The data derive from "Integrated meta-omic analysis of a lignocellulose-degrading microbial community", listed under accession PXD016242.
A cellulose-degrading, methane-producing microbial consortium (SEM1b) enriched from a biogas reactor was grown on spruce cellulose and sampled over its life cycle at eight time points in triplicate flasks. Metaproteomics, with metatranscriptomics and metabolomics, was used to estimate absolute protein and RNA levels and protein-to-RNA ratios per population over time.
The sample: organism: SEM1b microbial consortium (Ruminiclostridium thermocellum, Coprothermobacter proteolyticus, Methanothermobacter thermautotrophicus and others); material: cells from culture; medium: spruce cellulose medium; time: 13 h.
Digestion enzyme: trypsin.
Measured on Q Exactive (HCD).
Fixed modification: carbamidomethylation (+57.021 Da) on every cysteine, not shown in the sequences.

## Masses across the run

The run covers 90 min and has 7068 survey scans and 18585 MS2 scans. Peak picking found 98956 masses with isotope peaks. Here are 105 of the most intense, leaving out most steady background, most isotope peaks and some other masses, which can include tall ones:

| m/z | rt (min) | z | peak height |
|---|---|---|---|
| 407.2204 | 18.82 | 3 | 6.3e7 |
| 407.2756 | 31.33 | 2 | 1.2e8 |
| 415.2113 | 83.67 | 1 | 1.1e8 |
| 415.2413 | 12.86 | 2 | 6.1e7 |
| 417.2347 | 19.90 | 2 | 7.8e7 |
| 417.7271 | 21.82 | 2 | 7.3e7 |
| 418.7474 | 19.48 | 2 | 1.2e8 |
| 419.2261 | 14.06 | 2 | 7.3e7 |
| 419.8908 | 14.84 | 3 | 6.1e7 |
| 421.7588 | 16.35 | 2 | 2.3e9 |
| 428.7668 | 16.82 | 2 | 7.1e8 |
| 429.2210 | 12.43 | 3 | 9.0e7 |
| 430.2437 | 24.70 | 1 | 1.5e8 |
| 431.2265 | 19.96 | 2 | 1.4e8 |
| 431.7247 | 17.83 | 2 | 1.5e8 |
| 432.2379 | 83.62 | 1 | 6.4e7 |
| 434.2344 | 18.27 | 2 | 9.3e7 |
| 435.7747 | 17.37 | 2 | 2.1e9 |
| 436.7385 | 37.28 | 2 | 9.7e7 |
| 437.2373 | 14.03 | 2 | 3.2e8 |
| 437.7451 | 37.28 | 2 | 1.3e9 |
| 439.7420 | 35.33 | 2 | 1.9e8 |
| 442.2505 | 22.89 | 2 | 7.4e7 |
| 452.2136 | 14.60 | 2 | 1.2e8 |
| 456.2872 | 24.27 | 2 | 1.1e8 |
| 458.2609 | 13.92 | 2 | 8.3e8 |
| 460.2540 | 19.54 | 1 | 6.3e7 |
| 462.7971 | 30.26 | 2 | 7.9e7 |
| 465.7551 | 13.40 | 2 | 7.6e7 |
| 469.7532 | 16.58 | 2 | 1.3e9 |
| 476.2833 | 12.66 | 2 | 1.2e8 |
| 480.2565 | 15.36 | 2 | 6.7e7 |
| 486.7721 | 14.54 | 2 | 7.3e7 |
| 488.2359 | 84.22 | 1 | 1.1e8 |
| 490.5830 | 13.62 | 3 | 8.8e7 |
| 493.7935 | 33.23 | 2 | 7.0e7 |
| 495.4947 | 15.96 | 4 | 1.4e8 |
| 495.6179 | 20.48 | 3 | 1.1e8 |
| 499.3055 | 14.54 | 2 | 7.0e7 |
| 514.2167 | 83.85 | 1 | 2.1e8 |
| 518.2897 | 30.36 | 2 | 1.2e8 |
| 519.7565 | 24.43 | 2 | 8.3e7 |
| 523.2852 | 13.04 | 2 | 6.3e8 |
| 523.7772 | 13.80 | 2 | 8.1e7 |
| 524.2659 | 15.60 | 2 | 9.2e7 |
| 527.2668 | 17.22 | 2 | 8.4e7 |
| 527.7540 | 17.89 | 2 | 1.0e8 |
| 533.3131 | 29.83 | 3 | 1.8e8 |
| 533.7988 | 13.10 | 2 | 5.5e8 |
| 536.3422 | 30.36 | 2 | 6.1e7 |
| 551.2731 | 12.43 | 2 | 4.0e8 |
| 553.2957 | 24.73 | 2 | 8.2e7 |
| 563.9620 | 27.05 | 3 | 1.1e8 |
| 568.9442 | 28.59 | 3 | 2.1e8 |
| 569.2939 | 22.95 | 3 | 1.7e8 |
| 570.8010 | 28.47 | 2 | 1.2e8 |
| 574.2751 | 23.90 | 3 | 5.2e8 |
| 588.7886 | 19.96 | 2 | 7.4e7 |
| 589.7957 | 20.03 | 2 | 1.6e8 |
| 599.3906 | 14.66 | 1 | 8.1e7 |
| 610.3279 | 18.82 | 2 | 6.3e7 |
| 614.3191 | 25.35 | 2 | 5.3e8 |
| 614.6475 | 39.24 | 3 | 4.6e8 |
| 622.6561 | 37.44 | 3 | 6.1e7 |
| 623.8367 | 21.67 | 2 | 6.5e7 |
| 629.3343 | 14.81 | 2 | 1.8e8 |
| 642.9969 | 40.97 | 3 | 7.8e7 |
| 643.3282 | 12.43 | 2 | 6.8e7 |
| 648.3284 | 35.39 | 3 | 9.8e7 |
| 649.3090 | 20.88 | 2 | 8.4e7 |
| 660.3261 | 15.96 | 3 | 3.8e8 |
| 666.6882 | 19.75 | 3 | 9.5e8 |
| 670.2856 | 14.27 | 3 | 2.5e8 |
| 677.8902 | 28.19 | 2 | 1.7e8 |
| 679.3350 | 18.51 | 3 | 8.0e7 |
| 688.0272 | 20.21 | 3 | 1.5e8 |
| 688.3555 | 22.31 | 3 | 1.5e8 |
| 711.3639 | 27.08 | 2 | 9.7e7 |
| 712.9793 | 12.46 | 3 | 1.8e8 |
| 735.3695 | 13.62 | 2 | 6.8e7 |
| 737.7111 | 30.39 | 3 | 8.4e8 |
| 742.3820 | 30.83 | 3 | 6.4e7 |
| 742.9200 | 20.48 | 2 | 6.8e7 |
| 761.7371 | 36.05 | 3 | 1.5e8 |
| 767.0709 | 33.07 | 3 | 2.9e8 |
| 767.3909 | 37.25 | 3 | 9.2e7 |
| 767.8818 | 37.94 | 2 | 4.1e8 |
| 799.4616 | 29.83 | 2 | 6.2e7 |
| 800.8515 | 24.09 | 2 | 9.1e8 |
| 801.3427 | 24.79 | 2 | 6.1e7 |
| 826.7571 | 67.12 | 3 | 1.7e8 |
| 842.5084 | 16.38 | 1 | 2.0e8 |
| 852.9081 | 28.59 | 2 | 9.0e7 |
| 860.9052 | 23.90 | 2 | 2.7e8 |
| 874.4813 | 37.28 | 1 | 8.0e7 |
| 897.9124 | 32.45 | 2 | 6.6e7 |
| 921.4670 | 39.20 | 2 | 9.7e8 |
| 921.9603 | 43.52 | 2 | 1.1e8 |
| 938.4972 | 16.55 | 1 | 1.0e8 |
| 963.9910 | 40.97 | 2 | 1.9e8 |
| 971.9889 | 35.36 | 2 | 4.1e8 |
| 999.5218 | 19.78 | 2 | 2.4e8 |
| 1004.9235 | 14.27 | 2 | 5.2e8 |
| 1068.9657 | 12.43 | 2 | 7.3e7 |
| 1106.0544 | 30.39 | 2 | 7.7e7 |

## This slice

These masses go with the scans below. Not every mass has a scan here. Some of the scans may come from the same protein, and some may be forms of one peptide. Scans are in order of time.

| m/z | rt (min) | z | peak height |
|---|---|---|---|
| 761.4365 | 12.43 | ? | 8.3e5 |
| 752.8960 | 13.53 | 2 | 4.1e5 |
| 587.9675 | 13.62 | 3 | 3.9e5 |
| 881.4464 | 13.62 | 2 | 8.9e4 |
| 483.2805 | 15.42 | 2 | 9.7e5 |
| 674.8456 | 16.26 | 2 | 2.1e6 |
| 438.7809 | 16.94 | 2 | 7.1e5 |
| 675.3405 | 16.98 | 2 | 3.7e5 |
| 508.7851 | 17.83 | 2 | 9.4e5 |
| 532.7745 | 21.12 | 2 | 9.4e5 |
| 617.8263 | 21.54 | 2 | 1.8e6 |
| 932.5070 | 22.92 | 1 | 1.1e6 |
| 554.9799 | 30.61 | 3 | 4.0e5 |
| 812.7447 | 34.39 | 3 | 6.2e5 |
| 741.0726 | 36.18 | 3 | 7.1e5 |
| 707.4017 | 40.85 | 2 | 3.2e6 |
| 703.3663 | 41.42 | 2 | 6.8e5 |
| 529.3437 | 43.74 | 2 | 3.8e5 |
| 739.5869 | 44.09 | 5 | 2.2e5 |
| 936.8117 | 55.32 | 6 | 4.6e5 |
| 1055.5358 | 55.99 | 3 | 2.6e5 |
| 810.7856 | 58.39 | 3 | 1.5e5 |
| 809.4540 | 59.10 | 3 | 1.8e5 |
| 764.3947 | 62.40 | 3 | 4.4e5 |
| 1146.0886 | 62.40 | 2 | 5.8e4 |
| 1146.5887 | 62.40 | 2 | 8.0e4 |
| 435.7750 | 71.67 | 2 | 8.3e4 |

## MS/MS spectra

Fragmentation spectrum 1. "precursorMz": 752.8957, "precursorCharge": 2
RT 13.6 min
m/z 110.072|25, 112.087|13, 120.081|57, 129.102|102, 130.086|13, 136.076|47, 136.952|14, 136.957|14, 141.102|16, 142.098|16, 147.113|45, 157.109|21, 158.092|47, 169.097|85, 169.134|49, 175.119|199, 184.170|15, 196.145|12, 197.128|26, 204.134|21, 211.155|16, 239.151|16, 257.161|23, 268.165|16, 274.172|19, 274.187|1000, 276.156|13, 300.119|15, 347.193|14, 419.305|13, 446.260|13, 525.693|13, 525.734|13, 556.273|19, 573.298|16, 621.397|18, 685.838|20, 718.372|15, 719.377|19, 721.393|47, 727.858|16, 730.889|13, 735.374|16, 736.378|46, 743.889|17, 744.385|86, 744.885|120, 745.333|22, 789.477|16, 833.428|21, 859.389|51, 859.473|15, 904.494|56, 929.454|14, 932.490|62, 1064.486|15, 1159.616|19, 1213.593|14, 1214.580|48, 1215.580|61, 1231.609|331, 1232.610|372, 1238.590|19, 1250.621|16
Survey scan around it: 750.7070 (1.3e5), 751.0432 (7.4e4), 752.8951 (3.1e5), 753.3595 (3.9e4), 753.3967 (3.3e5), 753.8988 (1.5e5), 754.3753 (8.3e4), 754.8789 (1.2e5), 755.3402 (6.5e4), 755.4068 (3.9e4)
Peptide: RVGGATYQVPSDVR
Reliability: likely, 65%
Protein: Small ribosomal subunit protein uS7 (rpsG, F4LST1, Tepidanaerobacter acetatoxydans), if the peptide is right
Peak identities: immonium R-NH3 (112.087) | immonium Y (136.076) | y1-H2O (157.109) | y1-NH3 (158.092) | int VP-CO (169.134) | y1 (175.119) | int VP (197.128) | b2-NH3 (239.151) | y2-NH3 (257.161) | y2 (274.187) | int PSD (300.119) | y5-NH3 (556.273) | y5 (573.298) | precursor-H2O++ (743.889) | precursor-NH3++ (744.385) | precursor-NH3++ M+1 (744.885) | b8 (833.428) | a9 (904.494) | b9 (932.490) | b12-H2O (1213.593) | b12-NH3 (1214.580) | b12-NH3 M+1 (1215.580) | b12 (1231.609) | b12 M+1 (1232.610)

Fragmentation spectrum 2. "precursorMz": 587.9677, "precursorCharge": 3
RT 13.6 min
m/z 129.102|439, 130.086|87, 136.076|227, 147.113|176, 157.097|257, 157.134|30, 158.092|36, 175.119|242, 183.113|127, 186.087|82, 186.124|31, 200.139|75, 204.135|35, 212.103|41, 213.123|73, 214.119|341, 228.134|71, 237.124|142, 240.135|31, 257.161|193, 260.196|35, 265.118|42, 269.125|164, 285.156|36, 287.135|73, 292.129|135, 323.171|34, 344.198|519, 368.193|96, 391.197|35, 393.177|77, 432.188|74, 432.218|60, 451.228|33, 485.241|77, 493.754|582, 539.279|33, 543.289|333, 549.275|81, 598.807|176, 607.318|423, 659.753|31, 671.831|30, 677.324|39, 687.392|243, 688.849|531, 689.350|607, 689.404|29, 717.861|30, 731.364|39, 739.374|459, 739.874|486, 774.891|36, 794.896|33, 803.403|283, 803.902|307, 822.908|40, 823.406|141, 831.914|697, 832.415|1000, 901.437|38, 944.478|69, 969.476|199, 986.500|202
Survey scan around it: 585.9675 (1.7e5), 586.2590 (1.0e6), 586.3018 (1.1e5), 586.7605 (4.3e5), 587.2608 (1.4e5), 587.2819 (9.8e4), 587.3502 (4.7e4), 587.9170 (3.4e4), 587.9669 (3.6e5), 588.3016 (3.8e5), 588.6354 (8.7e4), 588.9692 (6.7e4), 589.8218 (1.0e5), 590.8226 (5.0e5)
Peptide: VGGATYQVPSDVRQER
Reliability: near certain, 99%
Protein: Small ribosomal subunit protein uS7 (rpsG, F4LST1, Tepidanaerobacter acetatoxydans)
Peak identities: a2 (129.102) | immonium Y (136.076) | b2 (157.097) | y1-NH3 (158.092) | y1 (175.119) | int GGA (186.087) | a3 (186.124) | int QV-CO (200.139) | b3 (214.119) | int QV (228.134) | int TY-CO (237.124) | a4 (257.161) | int TY (265.118) | b4 (285.156) | y2-NH3 (287.135) | int YQ (292.129) | y5++ (344.198) | b5-H2O (368.193) | int YQV (391.197) | int TYQ (393.177) | y3 (432.218) | y8-NH3++ (485.241) | y8++ (493.754) | y9++ (543.289) | y10-NH3++ (598.807) | y10++ (607.318) | b7 (677.324) | y5 (687.392) | y11++ (688.849) | y11++ M+1 (689.350) | y12++ (739.374) | y12++ M+1 (739.874) | y13++ (774.891) | y14-NH3++ (794.896) | y14++ (803.403) | y14++ M+1 (803.902) | y15-H2O++ (822.908) | y15-NH3++ (823.406) | y15++ (831.914) | y15++ M+1 (832.415) | y8-NH3 (969.476) | y8 (986.500)

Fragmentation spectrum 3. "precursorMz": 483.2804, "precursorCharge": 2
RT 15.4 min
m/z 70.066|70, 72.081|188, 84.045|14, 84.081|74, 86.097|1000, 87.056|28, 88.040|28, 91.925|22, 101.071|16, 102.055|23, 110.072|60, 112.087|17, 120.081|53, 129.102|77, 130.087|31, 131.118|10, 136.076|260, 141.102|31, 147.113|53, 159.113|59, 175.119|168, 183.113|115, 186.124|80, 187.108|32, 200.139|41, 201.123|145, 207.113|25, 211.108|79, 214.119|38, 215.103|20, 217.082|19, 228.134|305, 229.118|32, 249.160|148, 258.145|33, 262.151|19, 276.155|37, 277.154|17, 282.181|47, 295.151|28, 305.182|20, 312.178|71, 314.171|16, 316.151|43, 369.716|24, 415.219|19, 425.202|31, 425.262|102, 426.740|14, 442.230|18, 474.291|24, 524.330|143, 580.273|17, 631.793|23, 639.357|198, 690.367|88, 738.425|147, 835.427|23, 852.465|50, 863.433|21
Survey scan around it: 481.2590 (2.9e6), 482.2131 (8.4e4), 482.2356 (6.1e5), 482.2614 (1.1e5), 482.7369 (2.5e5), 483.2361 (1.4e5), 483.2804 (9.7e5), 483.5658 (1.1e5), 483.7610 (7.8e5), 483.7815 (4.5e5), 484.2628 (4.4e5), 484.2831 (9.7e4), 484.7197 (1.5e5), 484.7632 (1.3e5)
Peptide: LNVDVIHR
Reliability: near certain, 99%
Protein: HAD superfamily (Subfamily IIIA) phosphatase, TIGR01668 (Cthe_0855, A3DDR0, Acetivibrio thermocellus)
Peak identities: immonium V (72.081) | immonium L/I (86.097) | immonium N (87.056) | immonium D (88.040) | immonium H (110.072) | immonium R-NH3 (112.087) | y1 (175.119) | int NV-CO (186.124) | int VD-CO (187.108) | a2 (200.139) | b2-NH3 (211.108) | int NV (214.119) | int VD (215.103) | b2 (228.134) | y2-NH3 (295.151) | y2 (312.178) | int VDV (314.171) | y6++ (369.716) | b4-NH3 (425.202) | y3 (425.262) | y7++ (426.740) | b4 (442.230) | y4 (524.330) | y5 (639.357) | y6 (738.425) | y7 (852.465)

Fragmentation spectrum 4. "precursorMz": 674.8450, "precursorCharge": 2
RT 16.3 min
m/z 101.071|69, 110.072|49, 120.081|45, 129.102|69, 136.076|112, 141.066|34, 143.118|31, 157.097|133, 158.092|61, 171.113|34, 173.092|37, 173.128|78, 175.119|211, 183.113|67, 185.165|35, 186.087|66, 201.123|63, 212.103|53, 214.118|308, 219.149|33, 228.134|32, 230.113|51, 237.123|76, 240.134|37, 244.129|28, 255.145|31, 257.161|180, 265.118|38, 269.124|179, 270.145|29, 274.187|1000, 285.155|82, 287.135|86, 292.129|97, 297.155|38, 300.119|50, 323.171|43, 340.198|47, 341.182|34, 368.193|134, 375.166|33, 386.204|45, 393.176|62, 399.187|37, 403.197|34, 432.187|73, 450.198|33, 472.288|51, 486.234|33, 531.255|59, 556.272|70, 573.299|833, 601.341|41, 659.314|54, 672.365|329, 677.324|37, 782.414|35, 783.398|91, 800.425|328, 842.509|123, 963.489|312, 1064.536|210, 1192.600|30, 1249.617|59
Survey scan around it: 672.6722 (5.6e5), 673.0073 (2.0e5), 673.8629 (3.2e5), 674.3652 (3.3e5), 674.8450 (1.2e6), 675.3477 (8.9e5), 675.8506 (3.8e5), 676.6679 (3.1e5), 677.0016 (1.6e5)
Compared with scan 2, this peptide measures about 413.21 Da lighter. The peaks in common include scan 2's b2, b3, b4, b7 and y1. Shifted by that mass: scan 2's y5 to 274.187 (y2 here), y8 to 573.299 (y5 here).
Peptide: VGGATYQVPSDVR
Reliability: near certain, 99%
Protein: Small ribosomal subunit protein uS7 (rpsG, F4LST1, Tepidanaerobacter acetatoxydans)
Peak identities: immonium Q (101.071) | a2 (129.102) | immonium Y (136.076) | b2 (157.097) | y1-NH3 (158.092) | int AT (173.092) | y1 (175.119) | int GGA (186.087) | int GAT-H2O (212.103) | b3 (214.118) | int QV (228.134) | int GAT (230.113) | int TY-CO (237.123) | y2-NH3 (257.161) | int TY (265.118) | y2 (274.187) | b4 (285.155) | int GGAT (287.135) | int YQ (292.129) | int PSD (300.119) | b5-H2O (368.193) | int TYQ-H2O (375.166) | b5 (386.204) | int TYQ (393.176) | int VPSD (399.187) | b6-H2O (531.255) | y5-NH3 (556.272) | y5 (573.299) | b7-H2O (659.314) | y6 (672.365) | b7 (677.324) | y7-H2O (782.414) | y7-NH3 (783.398) | y7 (800.425) | y8 (963.489) | y9 (1064.536) | y11 (1192.600) | y12 (1249.617)

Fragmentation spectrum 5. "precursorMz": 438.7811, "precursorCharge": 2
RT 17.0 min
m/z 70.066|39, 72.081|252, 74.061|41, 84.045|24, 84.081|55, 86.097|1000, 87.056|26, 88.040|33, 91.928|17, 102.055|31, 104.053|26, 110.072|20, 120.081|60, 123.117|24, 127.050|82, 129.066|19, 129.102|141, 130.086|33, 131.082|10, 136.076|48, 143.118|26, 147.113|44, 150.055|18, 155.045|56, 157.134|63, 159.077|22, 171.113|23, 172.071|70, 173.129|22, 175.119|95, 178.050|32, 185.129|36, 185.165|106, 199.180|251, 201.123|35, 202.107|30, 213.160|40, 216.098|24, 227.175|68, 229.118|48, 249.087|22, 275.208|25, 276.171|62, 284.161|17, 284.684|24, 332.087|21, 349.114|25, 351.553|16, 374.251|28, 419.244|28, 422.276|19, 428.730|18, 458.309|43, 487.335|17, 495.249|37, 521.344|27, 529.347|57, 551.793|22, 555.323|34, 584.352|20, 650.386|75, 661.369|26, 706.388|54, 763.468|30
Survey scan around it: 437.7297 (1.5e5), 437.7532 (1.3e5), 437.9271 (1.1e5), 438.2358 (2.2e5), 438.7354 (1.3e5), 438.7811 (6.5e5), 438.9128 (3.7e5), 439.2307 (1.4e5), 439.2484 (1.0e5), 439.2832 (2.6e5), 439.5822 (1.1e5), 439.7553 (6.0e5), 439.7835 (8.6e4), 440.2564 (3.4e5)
Peptide: LLEVFKK
Reliability: near certain, 99%
Protein: Pyrophosphate--fructose 6-phosphate 1-phosphotransferase (pfp, A3DCA6, Acetivibrio thermocellus)
Peak identities: immonium V (72.081) | immonium E-H2O (84.045) | immonium K-NH3 (84.081) | immonium L/I (86.097) | immonium E (102.055) | immonium F (120.081) | y1-H2O (129.102) | y1-NH3 (130.086) | y1 (147.113) | a2 (199.180) | int EV-CO (201.123) | b2 (227.175) | int EV (229.118) | y2 (275.208) | int FK (276.171) | y3 (422.276) | y4 (521.344) | y5 (650.386) | y6 (763.468)

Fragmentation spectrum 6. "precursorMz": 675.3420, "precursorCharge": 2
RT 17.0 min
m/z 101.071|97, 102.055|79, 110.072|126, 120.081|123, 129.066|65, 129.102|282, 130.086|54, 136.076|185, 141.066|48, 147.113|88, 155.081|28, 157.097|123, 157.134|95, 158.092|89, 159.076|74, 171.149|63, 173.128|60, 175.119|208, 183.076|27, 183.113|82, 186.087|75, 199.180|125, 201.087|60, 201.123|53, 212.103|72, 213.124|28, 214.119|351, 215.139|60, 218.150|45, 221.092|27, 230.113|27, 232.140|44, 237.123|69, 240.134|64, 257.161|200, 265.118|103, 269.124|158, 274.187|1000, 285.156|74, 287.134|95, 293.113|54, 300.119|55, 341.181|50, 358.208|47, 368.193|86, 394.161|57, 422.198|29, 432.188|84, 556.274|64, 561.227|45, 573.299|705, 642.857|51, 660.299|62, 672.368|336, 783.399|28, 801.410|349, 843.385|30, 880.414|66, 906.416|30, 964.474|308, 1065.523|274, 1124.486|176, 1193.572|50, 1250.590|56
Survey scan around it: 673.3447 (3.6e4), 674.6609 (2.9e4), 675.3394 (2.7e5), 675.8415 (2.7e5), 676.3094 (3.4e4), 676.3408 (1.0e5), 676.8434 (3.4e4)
Against scan 4, the neutral mass is about 0.99 Da heavier. Recurring here: scan 4's b2, b3, b4, y1, y2, y5 and y6. Moved by the same mass: scan 4's y7 to 801.410, y8 to 964.474, y9 to 1065.523, y11 to 1193.572, y12 to 1250.590.
Peptide: VGGATYQ(deam)VPSDVR
Reliability: near certain, 99%
Protein: Small ribosomal subunit protein uS7 (rpsG, F4LST1, Tepidanaerobacter acetatoxydans)
Peak identities: int GA-CO (101.071) | int GA (129.066) | a2 (129.102) | immonium Y (136.076) | b2 (157.097) | y1-NH3 (158.092) | y1 (175.119) | int GGA (186.087) | int GAT-H2O (212.103) | b3 (214.119) | int GAT (230.113) | int TY-CO (237.123) | y2-NH3 (257.161) | int TY (265.118) | y2 (274.187) | b4 (285.156) | int GGAT (287.134) | int YQ(deam) (293.113) | int PSD (300.119) | b5-H2O (368.193) | int TYQ(deam) (394.161) | y5-NH3 (556.274) | y5 (573.299) | b7-H2O (660.299) | y6 (672.368) | y7-H2O (783.399) | y7 (801.410) | y8 (964.474) | y9 (1065.523) | y11 (1193.572) | y12 (1250.590)

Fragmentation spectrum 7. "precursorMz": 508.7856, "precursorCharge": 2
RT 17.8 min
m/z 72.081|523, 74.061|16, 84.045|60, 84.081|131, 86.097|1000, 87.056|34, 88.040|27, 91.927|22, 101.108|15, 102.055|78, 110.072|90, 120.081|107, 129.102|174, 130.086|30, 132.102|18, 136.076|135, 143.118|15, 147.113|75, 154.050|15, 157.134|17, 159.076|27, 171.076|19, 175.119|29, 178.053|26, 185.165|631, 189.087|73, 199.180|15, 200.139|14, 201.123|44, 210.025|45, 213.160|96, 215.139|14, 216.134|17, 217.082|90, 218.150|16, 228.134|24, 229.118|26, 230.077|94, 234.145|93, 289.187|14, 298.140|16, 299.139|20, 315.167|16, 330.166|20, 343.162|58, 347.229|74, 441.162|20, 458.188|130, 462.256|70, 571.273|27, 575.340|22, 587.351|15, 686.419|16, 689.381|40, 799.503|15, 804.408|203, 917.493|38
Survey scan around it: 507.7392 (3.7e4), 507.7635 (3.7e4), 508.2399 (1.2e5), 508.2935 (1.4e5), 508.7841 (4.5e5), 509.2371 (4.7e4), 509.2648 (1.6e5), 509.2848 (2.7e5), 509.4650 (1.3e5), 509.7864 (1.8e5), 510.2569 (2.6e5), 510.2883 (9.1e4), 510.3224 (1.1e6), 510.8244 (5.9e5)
Peptide: VIDNIDISK
Reliability: near certain, 99%
Protein: Prepilin-type N-terminal cleavage/methylation domain-containing protein (Cthe_1103, A3DEF6, Acetivibrio thermocellus)
Peak identities: immonium V (72.081) | immonium K-NH3 (84.081) | immonium L/I (86.097) | immonium N (87.056) | immonium D (88.040) | immonium K (101.108) | y1-H2O (129.102) | y1-NH3 (130.086) | y1 (147.113) | a2 (185.165) | int NI-CO (200.139) | int IS (201.123) | b2 (213.160) | y2-H2O (216.134) | int NI (228.134) | int ID (229.118) | int DN (230.077) | y2 (234.145) | int IDN (343.162) | y3 (347.229) | int DNID (458.188) | y4 (462.256) | y5 (575.340) | y6 (689.381) | y7 (804.408) | y8 (917.493)

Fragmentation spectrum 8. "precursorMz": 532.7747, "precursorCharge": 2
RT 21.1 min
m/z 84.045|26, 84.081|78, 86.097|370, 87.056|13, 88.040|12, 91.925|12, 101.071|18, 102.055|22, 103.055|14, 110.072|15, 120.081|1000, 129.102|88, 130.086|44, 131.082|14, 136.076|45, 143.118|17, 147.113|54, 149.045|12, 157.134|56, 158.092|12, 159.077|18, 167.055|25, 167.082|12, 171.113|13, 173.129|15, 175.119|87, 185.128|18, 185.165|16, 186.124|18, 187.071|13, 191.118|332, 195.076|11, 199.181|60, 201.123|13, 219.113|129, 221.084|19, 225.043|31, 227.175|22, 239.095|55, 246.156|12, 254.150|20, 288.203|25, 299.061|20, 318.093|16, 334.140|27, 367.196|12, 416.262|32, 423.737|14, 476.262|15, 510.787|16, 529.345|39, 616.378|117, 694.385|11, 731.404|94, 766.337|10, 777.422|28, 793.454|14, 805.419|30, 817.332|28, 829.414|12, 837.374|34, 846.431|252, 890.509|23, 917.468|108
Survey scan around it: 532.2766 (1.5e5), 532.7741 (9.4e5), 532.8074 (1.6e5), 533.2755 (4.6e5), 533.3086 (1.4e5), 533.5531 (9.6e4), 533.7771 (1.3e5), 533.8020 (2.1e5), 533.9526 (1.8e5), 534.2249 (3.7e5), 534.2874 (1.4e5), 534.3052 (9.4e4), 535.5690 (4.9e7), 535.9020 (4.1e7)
Peptide: FADDSLQLR
Reliability: near certain, 99%
Protein: Prepilin-type N-terminal cleavage/methylation domain-containing protein (Cthe_1103, A3DEF6, Acetivibrio thermocellus)
Peak identities: immonium Q-NH3 (84.045) | immonium L/I (86.097) | immonium D (88.040) | immonium Q (101.071) | immonium F (120.081) | y1-NH3 (158.092) | int AD-CO (159.077) | int SL-CO (173.129) | y1 (175.119) | int AD (187.071) | a2 (191.118) | int SL (201.123) | b2 (219.113) | y2 (288.203) | int DDS (318.093) | b3 (334.140) | y3 (416.262) | y4 (529.345) | y5 (616.378) | y6 (731.404) | y7 (846.431) | y8 (917.468)

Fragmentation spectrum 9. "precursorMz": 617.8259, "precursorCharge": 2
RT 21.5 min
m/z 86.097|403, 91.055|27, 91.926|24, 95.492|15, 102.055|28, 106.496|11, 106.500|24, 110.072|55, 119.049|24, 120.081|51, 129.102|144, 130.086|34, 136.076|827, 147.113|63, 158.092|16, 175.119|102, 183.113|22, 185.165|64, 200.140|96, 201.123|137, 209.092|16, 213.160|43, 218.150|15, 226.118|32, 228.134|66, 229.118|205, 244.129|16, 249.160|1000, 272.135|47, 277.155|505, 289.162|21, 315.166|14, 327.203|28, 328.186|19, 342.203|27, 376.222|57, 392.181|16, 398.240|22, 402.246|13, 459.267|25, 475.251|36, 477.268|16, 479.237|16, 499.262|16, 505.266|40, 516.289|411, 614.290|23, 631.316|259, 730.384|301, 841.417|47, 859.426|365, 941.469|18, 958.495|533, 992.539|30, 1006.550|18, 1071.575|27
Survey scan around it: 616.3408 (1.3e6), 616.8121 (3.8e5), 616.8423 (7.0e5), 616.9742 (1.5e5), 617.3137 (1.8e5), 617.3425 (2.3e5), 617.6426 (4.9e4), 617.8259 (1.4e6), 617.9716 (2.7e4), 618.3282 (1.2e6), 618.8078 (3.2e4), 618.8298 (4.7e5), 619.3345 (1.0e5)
Peptide: YIVEVDGGINR
Reliability: near certain, 99%
Protein: Ribulose-phosphate 3-epimerase (rpe, B5Y7I5, Coprothermobacter proteolyticus)
Peak identities: immonium L/I (86.097) | immonium E (102.055) | immonium Y (136.076) | y1-NH3 (158.092) | y1 (175.119) | int IV-CO (185.165) | int IN-CO (200.140) | int VE-CO (201.123) | int IV (213.160) | int IN (228.134) | int VE (229.118) | a2 (249.160) | y2-NH3 (272.135) | b2 (277.155) | y2 (289.162) | int VEV (328.186) | int IVE (342.203) | b3 (376.222) | y3 (402.246) | y4 (459.267) | a4 (477.268) | y5-NH3 (499.262) | b4 (505.266) | y5 (516.289) | y6-NH3 (614.290) | y6 (631.316) | y7 (730.384) | y8-H2O (841.417) | y8 (859.426) | y9-NH3 (941.469) | y9 (958.495) | y10 (1071.575)

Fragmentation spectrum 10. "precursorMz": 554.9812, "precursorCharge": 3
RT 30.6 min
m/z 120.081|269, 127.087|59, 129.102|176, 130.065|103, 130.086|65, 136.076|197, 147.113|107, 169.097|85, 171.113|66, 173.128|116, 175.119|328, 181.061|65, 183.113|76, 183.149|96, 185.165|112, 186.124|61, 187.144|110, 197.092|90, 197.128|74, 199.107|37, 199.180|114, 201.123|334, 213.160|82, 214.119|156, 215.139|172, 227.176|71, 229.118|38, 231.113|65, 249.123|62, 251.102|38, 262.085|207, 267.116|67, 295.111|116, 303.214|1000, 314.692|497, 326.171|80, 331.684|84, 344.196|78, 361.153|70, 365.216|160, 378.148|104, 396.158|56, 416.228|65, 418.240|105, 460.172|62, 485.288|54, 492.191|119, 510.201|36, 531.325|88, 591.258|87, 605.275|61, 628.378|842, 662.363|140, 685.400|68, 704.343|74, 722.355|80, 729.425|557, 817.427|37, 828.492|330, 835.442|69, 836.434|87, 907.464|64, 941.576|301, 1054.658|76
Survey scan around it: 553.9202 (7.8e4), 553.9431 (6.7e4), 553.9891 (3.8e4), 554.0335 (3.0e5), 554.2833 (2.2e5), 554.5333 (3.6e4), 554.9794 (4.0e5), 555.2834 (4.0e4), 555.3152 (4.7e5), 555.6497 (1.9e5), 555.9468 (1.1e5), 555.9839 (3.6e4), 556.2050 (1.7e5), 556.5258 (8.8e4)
Peptide: VNM(ox)FTILVTPIDKR
Reliability: near certain, 99%
Protein: HAD superfamily (Subfamily IIIA) phosphatase, TIGR01668 (Cthe_0855, A3DDR0, Acetivibrio thermocellus)
Peak identities: immonium F (120.081) | int TP-CO (171.113) | int VT-CO (173.128) | y1 (175.119) | int VT-H2O (183.113) | int LV-CO (185.165) | a2 (186.124) | int TI-CO (187.144) | b2-NH3 (197.092) | int TI-H2O (197.128) | int TP (199.107) | int IL-CO (199.180) | int VT (201.123) | int LV (213.160) | b2 (214.119) | int TI (215.139) | int IL (227.176) | int ID (229.118) | int FT-H2O (231.113) | int FT (249.123) | int NM(ox) (262.085) | int M(ox)F-CO (267.116) | int M(ox)F (295.111) | y2 (303.214) | y5++ (314.692) | int PID (326.171) | b3 (361.153) | y6++ (365.216) | int M(ox)FT-H2O (378.148) | int M(ox)FT (396.158) | y3 (418.240) | int NM(ox)FT (510.201) | y4 (531.325) | b5-H2O (591.258) | y5 (628.378) | b6-H2O (704.343) | b6 (722.355) | y6 (729.425) | b7-H2O (817.427) | y7 (828.492) | b7 (835.442) | y8 (941.576) | y9 (1054.658)

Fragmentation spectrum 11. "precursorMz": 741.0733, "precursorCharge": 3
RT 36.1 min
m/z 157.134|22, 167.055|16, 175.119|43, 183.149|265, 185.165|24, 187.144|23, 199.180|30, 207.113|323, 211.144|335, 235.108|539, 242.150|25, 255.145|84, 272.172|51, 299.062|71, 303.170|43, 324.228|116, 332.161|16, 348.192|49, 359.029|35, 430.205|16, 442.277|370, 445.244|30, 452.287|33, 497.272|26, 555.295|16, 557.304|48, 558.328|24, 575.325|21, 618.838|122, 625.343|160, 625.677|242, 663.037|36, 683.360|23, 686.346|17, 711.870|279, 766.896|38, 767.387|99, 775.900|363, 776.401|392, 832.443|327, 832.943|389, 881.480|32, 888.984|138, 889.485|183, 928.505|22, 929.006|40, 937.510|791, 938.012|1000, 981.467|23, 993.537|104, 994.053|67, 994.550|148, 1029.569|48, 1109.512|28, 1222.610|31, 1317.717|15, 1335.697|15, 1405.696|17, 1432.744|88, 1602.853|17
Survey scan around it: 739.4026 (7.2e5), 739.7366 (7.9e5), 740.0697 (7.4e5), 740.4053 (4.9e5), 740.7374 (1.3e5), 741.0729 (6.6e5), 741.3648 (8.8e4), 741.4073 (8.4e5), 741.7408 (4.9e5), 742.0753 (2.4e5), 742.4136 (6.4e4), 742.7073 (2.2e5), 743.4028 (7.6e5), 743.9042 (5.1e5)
Peptide: YALPLIQGESRPPIEDGLPR
Reliability: near certain, 99%
Protein: Pyrophosphate--fructose 6-phosphate 1-phosphotransferase (pfp, A3DCA6, Acetivibrio thermocellus)
Peak identities: y1 (175.119) | int LP-CO (183.149) | a2 (207.113) | int LP (211.144) | b2 (235.108) | int IQ (242.150) | y2-NH3 (255.145) | y2 (272.172) | int LPL (324.228) | b3 (348.192) | int GESR (430.205) | y4 (442.277) | b4 (445.244) | int PLIQ (452.287) | y9++ (497.272) | y5 (557.304) | b5 (558.328) | y10++ (575.325) | y11++ (618.838) | y17+++ (625.343) | y17+++ M+1 (625.677) | y18+++ (663.037) | y12++ (683.360) | y6 (686.346) | y13++ (711.870) | y14-H2O++ (766.896) | y14-NH3++ (767.387) | y14++ (775.900) | y14++ M+1 (776.401) | y15++ (832.443) | y15++ M+1 (832.943) | y16++ (888.984) | y16++ M+1 (889.485) | y17-H2O++ (928.505) | y17-H2O++ M+1 (929.006) | y17++ (937.510) | y17++ M+1 (938.012) | y9 (993.537) | y18++ (994.053) | y18++ M+1 (994.550) | y19++ (1029.569) | y13-NH3 (1405.696)

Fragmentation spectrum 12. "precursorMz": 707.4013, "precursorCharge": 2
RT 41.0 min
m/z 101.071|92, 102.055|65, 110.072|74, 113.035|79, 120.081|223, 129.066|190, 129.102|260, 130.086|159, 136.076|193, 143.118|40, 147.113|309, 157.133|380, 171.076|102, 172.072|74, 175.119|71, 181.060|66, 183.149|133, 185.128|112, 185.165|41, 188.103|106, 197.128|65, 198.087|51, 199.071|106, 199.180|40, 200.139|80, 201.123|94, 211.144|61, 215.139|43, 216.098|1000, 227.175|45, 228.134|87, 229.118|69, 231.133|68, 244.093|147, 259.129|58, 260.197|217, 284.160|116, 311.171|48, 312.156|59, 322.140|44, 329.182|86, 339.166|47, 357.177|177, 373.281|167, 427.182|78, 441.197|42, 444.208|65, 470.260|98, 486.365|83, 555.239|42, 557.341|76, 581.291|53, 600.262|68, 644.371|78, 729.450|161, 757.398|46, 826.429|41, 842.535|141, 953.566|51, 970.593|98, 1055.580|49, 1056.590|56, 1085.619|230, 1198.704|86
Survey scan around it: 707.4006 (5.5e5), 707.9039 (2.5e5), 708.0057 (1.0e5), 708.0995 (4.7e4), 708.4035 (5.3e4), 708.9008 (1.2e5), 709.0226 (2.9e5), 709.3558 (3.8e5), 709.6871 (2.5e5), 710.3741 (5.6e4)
Peptide: TNLDQLNEILLK
Reliability: near certain, 99%
Protein: Ribulose-phosphate 3-epimerase (rpe, B5Y7I5, Coprothermobacter proteolyticus)
Peak identities: immonium Q (101.071) | immonium E (102.055) | y1-H2O (129.102) | y1-NH3 (130.086) | y1 (147.113) | a2 (188.103) | b2-H2O (198.087) | b2-NH3 (199.071) | int IL-CO (199.180) | int NL-CO (200.139) | int LD-CO (201.123) | b2 (216.098) | int IL (227.175) | int NL (228.134) | int LD (229.118) | int DQ (244.093) | y2 (260.197) | b3-H2O (311.171) | b3-NH3 (312.156) | b3 (329.182) | int LDQ (357.177) | y3 (373.281) | b4-NH3 (427.182) | b4 (444.208) | int LDQL (470.260) | y4 (486.365) | b5-NH3 (555.239) | y6 (729.450) | y7 (842.535) | y8-NH3 (953.566) | y8 (970.593) | y9 (1085.619) | y10 (1198.704)

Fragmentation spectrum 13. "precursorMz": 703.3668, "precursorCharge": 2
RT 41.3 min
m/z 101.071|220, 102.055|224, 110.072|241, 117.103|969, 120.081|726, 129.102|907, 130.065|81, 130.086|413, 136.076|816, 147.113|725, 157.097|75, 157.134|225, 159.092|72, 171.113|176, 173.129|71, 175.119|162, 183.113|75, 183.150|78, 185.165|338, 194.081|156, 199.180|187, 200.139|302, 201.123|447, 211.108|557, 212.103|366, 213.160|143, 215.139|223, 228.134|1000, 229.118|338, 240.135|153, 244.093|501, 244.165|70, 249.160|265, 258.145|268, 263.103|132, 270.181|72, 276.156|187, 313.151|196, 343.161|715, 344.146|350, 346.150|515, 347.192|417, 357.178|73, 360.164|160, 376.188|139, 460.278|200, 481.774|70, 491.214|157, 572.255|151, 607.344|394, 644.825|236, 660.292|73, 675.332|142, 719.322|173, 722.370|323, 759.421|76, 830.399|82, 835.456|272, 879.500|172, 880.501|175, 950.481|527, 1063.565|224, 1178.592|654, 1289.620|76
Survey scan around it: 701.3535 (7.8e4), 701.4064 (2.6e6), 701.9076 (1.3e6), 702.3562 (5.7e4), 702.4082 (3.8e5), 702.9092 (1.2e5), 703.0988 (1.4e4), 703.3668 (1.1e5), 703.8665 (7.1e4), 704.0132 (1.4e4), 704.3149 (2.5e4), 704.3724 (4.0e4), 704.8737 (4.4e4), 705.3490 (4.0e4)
Peptide: VQDIDLDFLAEK
Reliability: near certain, 99%
Protein: HAD superfamily (Subfamily IIIA) phosphatase, TIGR01668 (Cthe_0855, A3DDR0, Acetivibrio thermocellus)
Peak identities: immonium Q (101.071) | immonium E (102.055) | immonium F (120.081) | y1-H2O (129.102) | y1-NH3 (130.086) | y1 (147.113) | a2 (200.139) | int DI-CO (201.123) | b2-NH3 (211.108) | b2 (228.134) | int DI (229.118) | int QD (244.093) | y2-H2O (258.145) | int DF (263.103) | y2 (276.156) | b3 (343.161) | int DID (344.146) | y3 (347.192) | int QDI (357.178) | int LDF (376.188) | y4 (460.278) | int DLDF (491.214) | y5 (607.344) | y11-H2O++ (644.825) | y6 (722.370) | y7 (835.456) | y8 (950.481) | y9 (1063.565) | y10 (1178.592) | y11-NH3 (1289.620)

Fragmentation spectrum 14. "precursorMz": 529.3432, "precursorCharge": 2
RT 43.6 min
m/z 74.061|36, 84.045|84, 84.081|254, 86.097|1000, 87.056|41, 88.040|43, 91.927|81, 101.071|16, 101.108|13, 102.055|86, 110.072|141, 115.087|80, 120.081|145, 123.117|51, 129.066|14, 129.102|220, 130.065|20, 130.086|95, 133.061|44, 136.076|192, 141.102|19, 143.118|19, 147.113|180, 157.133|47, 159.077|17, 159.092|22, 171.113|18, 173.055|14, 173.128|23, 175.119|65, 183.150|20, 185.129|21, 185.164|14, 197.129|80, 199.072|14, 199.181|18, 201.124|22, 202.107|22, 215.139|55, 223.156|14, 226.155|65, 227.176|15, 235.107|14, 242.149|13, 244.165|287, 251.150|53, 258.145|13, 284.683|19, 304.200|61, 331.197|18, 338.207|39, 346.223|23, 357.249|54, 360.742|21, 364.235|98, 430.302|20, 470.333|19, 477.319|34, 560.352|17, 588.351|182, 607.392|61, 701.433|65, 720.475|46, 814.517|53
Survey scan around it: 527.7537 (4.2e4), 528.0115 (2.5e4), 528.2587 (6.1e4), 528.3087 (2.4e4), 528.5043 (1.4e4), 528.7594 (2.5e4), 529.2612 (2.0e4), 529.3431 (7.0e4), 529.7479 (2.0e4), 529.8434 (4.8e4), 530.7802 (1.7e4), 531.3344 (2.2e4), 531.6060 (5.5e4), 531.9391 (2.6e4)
Peptide: (pyro)-QLILHILPK
Reliability: near certain, 99%
Protein: Prepilin-type N-terminal cleavage/methylation domain-containing protein (Cthe_1103, A3DEF6, Acetivibrio thermocellus)
Peak identities: a1 (84.045) | immonium K-NH3 (84.081) | immonium L/I (86.097) | immonium Q (101.071) | immonium K (101.108) | immonium H (110.072) | y1-H2O (129.102) | y1-NH3 (130.086) | y1 (147.113) | a2 (197.129) | int LI-CO (199.181) | int LH-CO (223.156) | y2-H2O (226.155) | int LI (227.176) | y2 (244.165) | int LH (251.150) | y5++ (304.200) | b3 (338.207) | y3 (357.249) | y6++ (360.742) | int ILH (364.235) | y4 (470.333) | int LILH (477.319) | a5 (560.352) | b5 (588.351) | y5 (607.392) | b6 (701.433) | y6 (720.475) | b7 (814.517)

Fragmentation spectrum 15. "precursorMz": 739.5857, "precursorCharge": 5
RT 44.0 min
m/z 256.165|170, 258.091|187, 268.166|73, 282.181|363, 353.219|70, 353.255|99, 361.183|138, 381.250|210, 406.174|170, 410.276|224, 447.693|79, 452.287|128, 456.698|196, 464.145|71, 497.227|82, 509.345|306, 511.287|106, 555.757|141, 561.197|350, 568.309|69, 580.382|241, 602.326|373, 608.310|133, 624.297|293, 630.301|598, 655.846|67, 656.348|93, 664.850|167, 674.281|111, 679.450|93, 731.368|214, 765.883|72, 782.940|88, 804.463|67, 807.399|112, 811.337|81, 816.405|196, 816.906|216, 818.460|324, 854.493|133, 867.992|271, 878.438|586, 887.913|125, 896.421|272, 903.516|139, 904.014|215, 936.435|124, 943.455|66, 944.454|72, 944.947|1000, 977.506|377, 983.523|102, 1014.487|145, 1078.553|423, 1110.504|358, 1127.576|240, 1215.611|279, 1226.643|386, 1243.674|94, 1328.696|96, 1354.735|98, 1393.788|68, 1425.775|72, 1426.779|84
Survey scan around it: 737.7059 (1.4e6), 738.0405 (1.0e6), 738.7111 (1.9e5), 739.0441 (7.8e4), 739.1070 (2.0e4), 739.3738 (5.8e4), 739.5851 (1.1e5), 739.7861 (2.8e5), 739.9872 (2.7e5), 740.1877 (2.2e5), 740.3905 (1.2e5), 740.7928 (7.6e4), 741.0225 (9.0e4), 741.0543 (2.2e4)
Peptide: no peptide assigned

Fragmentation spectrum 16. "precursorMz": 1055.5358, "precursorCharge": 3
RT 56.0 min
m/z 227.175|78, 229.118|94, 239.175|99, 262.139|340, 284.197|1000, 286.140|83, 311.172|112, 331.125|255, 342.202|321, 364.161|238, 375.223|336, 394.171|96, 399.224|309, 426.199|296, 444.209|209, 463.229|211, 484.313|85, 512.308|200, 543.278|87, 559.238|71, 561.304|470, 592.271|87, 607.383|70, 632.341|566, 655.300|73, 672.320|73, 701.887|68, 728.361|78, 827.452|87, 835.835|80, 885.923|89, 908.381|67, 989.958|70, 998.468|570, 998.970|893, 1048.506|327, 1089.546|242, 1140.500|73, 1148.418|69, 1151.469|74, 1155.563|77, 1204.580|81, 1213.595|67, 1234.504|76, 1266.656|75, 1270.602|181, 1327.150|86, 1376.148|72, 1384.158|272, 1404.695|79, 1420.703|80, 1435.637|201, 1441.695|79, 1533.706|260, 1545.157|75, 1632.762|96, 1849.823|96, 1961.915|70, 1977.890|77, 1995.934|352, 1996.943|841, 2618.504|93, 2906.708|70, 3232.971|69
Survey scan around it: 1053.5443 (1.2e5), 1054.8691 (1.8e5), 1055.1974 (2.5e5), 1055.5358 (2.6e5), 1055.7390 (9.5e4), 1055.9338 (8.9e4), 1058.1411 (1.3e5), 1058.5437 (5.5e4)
Peptide: GLILDIDNTLVPEHVEEADENTIAWIDK at M+2
Reliability: toss-up, 50%
Also possible: GLILDIDN(deam)TLVPEHVEEADENTIAWIDK at M+1 - long shot, 35%
The extra dalton could be deamidation or an isotope peak.
Protein: HAD superfamily (Subfamily IIIA) phosphatase, TIGR01668 (Cthe_0855, A3DDR0, Acetivibrio thermocellus)
Peak identities (first sequence): y2 (262.139) | b3 (284.197) | int DNT (331.125) | int ILD (342.202) | int PEH (364.161) | y3 (375.223) | int IDNT (444.209) | int VPEH (463.229) | a5 (484.313) | b5 (512.308) | y4 (561.304) | int PEHVE (592.271) | b6-H2O (607.383) | y5 (632.341) | y17-NH3++ (989.958) | y17++ (998.468) | y17++ M+1 (998.970) | y10 (1204.580) | y13 (1533.706) | y14 (1632.762) | y17 (1995.934) | y17 M+1 (1996.943)

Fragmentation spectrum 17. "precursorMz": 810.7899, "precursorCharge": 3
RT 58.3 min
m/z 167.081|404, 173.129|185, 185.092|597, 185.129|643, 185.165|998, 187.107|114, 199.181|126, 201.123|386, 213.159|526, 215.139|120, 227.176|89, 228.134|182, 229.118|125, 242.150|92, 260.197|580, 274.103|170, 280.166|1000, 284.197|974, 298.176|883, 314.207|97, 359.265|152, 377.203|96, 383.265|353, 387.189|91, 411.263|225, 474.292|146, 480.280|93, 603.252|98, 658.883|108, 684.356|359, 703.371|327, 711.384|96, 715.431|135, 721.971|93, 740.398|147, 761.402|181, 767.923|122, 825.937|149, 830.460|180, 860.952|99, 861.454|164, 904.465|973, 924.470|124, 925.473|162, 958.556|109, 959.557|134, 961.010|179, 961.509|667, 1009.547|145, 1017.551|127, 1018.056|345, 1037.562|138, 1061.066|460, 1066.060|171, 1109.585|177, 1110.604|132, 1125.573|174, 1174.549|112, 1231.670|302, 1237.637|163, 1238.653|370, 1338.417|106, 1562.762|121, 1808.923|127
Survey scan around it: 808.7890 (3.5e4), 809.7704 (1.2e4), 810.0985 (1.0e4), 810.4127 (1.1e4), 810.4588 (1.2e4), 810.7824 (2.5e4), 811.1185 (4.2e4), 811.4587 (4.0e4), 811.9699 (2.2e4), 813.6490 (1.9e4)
Peptide: LVPSLLSADLW(kyn)CLKDQLDVLK
Reliability: very likely, 90%
Protein: Ribulose-phosphate 3-epimerase (rpe, B5Y7I5, Coprothermobacter proteolyticus)
Peak identities: a2 (185.165) | b2 (213.159) | y2 (260.197) | int SAD (274.103) | int PSL-H2O (280.166) | int PSL (298.176) | int SLL (314.207) | y3 (359.265) | int LSAD (387.189) | int PSLL (411.263) | y4 (474.292) | y6 (715.431) | y12++ (767.923) | y7 (830.460) | y14++ (860.952) | y14++ M+1 (861.454) | y15++ (904.465) | y8 (958.556) | y16++ (961.010) | y17++ (1017.551) | y18++ (1061.066) | y19++ (1109.585) | y10 (1231.670)

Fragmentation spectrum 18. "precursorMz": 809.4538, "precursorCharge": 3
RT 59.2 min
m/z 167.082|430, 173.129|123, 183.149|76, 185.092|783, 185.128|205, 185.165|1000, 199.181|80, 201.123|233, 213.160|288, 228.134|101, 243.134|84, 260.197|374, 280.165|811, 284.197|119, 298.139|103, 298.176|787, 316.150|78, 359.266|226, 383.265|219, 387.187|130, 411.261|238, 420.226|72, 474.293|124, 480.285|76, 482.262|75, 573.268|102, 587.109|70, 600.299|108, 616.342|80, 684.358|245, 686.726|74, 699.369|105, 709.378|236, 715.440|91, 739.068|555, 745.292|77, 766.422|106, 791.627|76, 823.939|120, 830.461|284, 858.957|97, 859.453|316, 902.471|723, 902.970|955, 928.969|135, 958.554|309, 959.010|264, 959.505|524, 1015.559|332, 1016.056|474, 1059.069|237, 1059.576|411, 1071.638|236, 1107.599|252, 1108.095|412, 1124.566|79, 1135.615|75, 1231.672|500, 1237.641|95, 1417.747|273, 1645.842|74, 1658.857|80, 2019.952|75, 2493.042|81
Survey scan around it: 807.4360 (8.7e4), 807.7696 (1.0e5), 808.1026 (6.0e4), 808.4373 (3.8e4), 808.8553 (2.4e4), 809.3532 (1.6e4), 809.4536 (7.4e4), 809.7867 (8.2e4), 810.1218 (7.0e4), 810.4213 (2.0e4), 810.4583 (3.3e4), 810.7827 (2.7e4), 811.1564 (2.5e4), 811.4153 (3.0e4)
Relative to scan 17, this peptide measures about 4.01 Da lighter. Recurring here: that scan's b2, y2, y3, y4, y6, y7, y8 and y10. Moved by the same mass, divided by the ion's charge: scan 17's y14++ to 858.957, y15++ to 902.471, y16++ to 959.010, y17++ to 1015.559, y18++ to 1059.069.
Peptide: LVPSLLSADLWCLKDQLDVLK
Reliability: near certain, 99%
Protein: Ribulose-phosphate 3-epimerase (rpe, B5Y7I5, Coprothermobacter proteolyticus)
Peak identities: a2 (185.165) | b2 (213.160) | y2 (260.197) | int PSL-H2O (280.165) | int PSL (298.176) | y3 (359.266) | int LSAD (387.187) | int PSLL (411.261) | y4 (474.293) | y10++ (616.342) | y11++ (709.378) | y6 (715.440) | y7 (830.461) | y14++ (858.957) | y15++ (902.471) | y15++ M+1 (902.970) | y8 (958.554) | y16++ (959.010) | y16++ M+1 (959.505) | y17++ (1015.559) | y17++ M+1 (1016.056) | y18++ (1059.069) | y18++ M+1 (1059.576) | y9 (1071.638) | y19++ (1107.599) | y19++ M+1 (1108.095) | y10 (1231.672) | y11 (1417.747)

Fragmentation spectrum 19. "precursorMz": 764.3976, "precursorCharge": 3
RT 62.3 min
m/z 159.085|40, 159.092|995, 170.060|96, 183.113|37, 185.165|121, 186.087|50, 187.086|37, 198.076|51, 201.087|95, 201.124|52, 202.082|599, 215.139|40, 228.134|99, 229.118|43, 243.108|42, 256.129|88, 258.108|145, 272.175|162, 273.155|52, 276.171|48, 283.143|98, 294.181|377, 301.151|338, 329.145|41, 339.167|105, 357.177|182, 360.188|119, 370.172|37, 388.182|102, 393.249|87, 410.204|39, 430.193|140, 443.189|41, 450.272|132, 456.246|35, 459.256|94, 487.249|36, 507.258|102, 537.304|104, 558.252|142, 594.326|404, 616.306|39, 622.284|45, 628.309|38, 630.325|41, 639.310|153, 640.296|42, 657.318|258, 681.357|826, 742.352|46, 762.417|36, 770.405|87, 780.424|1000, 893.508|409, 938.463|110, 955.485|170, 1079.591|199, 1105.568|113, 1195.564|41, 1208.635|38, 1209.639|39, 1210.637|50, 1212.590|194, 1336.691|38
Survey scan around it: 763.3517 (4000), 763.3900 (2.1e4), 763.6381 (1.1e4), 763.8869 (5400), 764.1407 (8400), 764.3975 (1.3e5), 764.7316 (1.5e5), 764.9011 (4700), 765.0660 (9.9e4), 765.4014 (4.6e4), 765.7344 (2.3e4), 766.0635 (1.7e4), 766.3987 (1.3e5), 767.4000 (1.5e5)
Peptide: SNVEQVLNAGAEWIVSGSGVFK
Reliability: near certain, 99%
Protein: Ribulose-phosphate 3-epimerase (rpe, B5Y7I5, Coprothermobacter proteolyticus)
Peak identities: immonium W (159.092) | int NA (186.087) | int AE (201.087) | int VE-CO (201.124) | b2 (202.082) | int QV (228.134) | int VE (229.118) | int NAG (243.108) | int EQ (258.108) | a3 (273.155) | y2-H2O (276.171) | b3-H2O (283.143) | y2 (294.181) | b3 (301.151) | int AGAE (329.145) | int VEQ-H2O (339.167) | int VEQ (357.177) | y3 (393.249) | b4 (430.193) | y4 (450.272) | int VEQV (456.246) | y5 (537.304) | b5 (558.252) | y6 (594.326) | b6-H2O (639.310) | b6-NH3 (640.296) | b6 (657.318) | y7 (681.357) | y8-H2O (762.417) | b7 (770.405) | y8 (780.424) | y9 (893.508) | b9-NH3 (938.463) | b9 (955.485) | y10 (1079.591) | b12-NH3 (1195.564) | y11 (1208.635) | y11 M+1 (1209.639) | y11 M+2 (1210.637) | b12 (1212.590) | y13 (1336.691)

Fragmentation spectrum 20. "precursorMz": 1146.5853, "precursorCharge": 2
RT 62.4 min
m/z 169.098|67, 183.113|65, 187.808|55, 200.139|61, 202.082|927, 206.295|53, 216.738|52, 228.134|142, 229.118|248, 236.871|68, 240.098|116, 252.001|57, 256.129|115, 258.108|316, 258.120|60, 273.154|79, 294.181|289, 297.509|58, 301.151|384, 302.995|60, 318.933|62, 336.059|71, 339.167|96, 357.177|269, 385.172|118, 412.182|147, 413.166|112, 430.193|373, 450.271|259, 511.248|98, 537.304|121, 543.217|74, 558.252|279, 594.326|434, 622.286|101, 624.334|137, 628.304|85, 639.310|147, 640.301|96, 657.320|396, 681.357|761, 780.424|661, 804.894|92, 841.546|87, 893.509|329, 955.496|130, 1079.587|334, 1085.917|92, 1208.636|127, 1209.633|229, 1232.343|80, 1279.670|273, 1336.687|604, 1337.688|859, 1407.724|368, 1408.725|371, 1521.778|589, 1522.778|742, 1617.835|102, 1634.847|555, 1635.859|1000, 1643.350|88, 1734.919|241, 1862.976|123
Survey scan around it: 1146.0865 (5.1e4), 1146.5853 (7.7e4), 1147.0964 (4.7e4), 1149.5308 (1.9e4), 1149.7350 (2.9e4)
Peptide: SNVEQVLNAGAEWIVSGSGVFK at M+1
Reliability: likely, 80%
Also possible: SNVEQVLN(deam)AGAEWIVSGSGVFK - long shot, 10%
The extra dalton could be deamidation or an isotope peak.
Protein: Ribulose-phosphate 3-epimerase (rpe, B5Y7I5, Coprothermobacter proteolyticus)
Peak identities (first sequence): int QV-CO (200.139) | b2 (202.082) | int QV (228.134) | int VE (229.118) | int EQ-H2O (240.098) | int EQ (258.108) | a3 (273.154) | y2 (294.181) | b3 (301.151) | int VEQ-H2O (339.167) | int VEQ (357.177) | b4-H2O (412.182) | b4-NH3 (413.166) | b4 (430.193) | y4 (450.271) | y5 (537.304) | b5 (558.252) | y6 (594.326) | b6-H2O (639.310) | b6 (657.320) | y7 (681.357) | y8 (780.424) | y9 (893.509) | y10 (1079.587) | y11 (1208.636) | y11 M+1 (1209.633) | y12 (1279.670) | y13 (1336.687) | y13 M+1 (1337.688) | y14 (1407.724) | y14 M+1 (1408.725) | y15 (1521.778) | y15 M+1 (1522.778) | y16-NH3 (1617.835) | y16 (1634.847) | y16 M+1 (1635.859)

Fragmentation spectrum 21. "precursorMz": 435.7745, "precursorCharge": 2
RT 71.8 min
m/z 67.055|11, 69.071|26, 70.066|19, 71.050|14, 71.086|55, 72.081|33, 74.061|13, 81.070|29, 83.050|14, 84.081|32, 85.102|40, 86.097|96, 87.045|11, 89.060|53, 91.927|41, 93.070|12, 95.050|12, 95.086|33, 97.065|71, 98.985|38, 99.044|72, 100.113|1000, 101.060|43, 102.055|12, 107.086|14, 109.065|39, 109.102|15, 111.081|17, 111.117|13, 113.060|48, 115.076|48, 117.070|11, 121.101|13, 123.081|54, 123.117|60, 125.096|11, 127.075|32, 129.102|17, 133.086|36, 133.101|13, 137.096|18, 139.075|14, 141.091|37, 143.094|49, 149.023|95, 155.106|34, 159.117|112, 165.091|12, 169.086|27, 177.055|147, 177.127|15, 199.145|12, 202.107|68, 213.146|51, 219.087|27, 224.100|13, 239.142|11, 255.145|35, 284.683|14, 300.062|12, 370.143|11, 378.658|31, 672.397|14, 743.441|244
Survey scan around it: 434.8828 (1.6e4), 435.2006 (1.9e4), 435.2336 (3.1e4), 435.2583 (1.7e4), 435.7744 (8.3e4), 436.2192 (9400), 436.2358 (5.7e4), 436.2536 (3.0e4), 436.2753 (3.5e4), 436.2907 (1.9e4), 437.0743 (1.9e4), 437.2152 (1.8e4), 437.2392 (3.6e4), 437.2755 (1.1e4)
Peptide: unassigned

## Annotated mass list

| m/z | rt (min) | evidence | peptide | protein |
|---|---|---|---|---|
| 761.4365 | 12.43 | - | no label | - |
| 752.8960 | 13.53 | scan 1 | RVGGATYQVPSDVR (uncertain) | rpsG, if the peptide is right |
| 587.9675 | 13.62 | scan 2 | VGGATYQVPSDVRQER | rpsG |
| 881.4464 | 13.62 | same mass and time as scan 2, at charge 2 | VGGATYQVPSDVRQER | rpsG |
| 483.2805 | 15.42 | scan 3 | LNVDVIHR | HAD superfamily (Subfamily IIIA) phosphatase, TIGR01668 (A3DDR0) |
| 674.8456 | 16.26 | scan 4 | VGGATYQVPSDVR | rpsG |
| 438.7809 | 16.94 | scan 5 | LLEVFKK | pfp |
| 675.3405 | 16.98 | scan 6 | VGGATYQ(deam)VPSDVR | rpsG |
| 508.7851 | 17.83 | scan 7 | VIDNIDISK | Prepilin-type N-terminal cleavage/methylation domain-containing protein (A3DEF6) |
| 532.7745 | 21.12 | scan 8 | FADDSLQLR | Prepilin-type N-terminal cleavage/methylation domain-containing protein (A3DEF6) |
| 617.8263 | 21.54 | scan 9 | YIVEVDGGINR | rpe |
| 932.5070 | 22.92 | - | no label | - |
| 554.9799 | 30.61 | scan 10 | VNM(ox)FTILVTPIDKR | HAD superfamily (Subfamily IIIA) phosphatase, TIGR01668 (A3DDR0) |
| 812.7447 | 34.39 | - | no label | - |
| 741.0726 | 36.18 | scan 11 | YALPLIQGESRPPIEDGLPR | pfp |
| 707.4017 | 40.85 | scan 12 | TNLDQLNEILLK | rpe |
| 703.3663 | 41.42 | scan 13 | VQDIDLDFLAEK | HAD superfamily (Subfamily IIIA) phosphatase, TIGR01668 (A3DDR0) |
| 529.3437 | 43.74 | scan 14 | (pyro)-QLILHILPK | Prepilin-type N-terminal cleavage/methylation domain-containing protein (A3DEF6) |
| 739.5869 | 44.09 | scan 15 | no label | - |
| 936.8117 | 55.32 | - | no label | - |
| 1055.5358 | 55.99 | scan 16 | GLILDIDNTLVPEHVEEADENTIAWIDK at M+2 (uncertain) | HAD superfamily (Subfamily IIIA) phosphatase, TIGR01668 (A3DDR0) |
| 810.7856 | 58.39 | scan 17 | LVPSLLSADLW(kyn)CLKDQLDVLK | rpe |
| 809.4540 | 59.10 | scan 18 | LVPSLLSADLWCLKDQLDVLK | rpe |
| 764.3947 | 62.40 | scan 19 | SNVEQVLNAGAEWIVSGSGVFK | rpe |
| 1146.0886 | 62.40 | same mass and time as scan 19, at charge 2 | SNVEQVLNAGAEWIVSGSGVFK | rpe |
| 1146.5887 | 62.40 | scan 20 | SNVEQVLNAGAEWIVSGSGVFK at M+1 (uncertain) | rpe |
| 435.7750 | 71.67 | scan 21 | no label | - |

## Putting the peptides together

- Scans 2, 4 and 6: 2 peptides of Small ribosomal subunit protein uS7 (rpsG, F4LST1, Tepidanaerobacter acetatoxydans). These scans cover residues 80-95 of its 156 residues. Scan 1 may belong here too.
- Scans 3, 10, 13 and 16: 4 peptides of HAD superfamily (Subfamily IIIA) phosphatase, TIGR01668 (Cthe_0855, A3DDR0, Acetivibrio thermocellus). These scans cover residues 14-25, 29-56, 82-89 and 129-142 of its 167 residues.
- Scans 5 and 11: 2 peptides of Pyrophosphate--fructose 6-phosphate 1-phosphotransferase (pfp, A3DCA6, Acetivibrio thermocellus). These scans cover residues 97-103 and 385-404 of its 415 residues.
- Scans 7, 8 and 14: 3 peptides of Prepilin-type N-terminal cleavage/methylation domain-containing protein (Cthe_1103, A3DEF6, Acetivibrio thermocellus). These scans cover residues 106-114, 127-135 and 148-156 of its 188 residues.
- Scans 9, 12, 17, 18, 19 and 20: 4 peptides of Ribulose-phosphate 3-epimerase (rpe, B5Y7I5, Coprothermobacter proteolyticus). These scans cover residues 4-24, 170-202 and 207-218 of its 220 residues.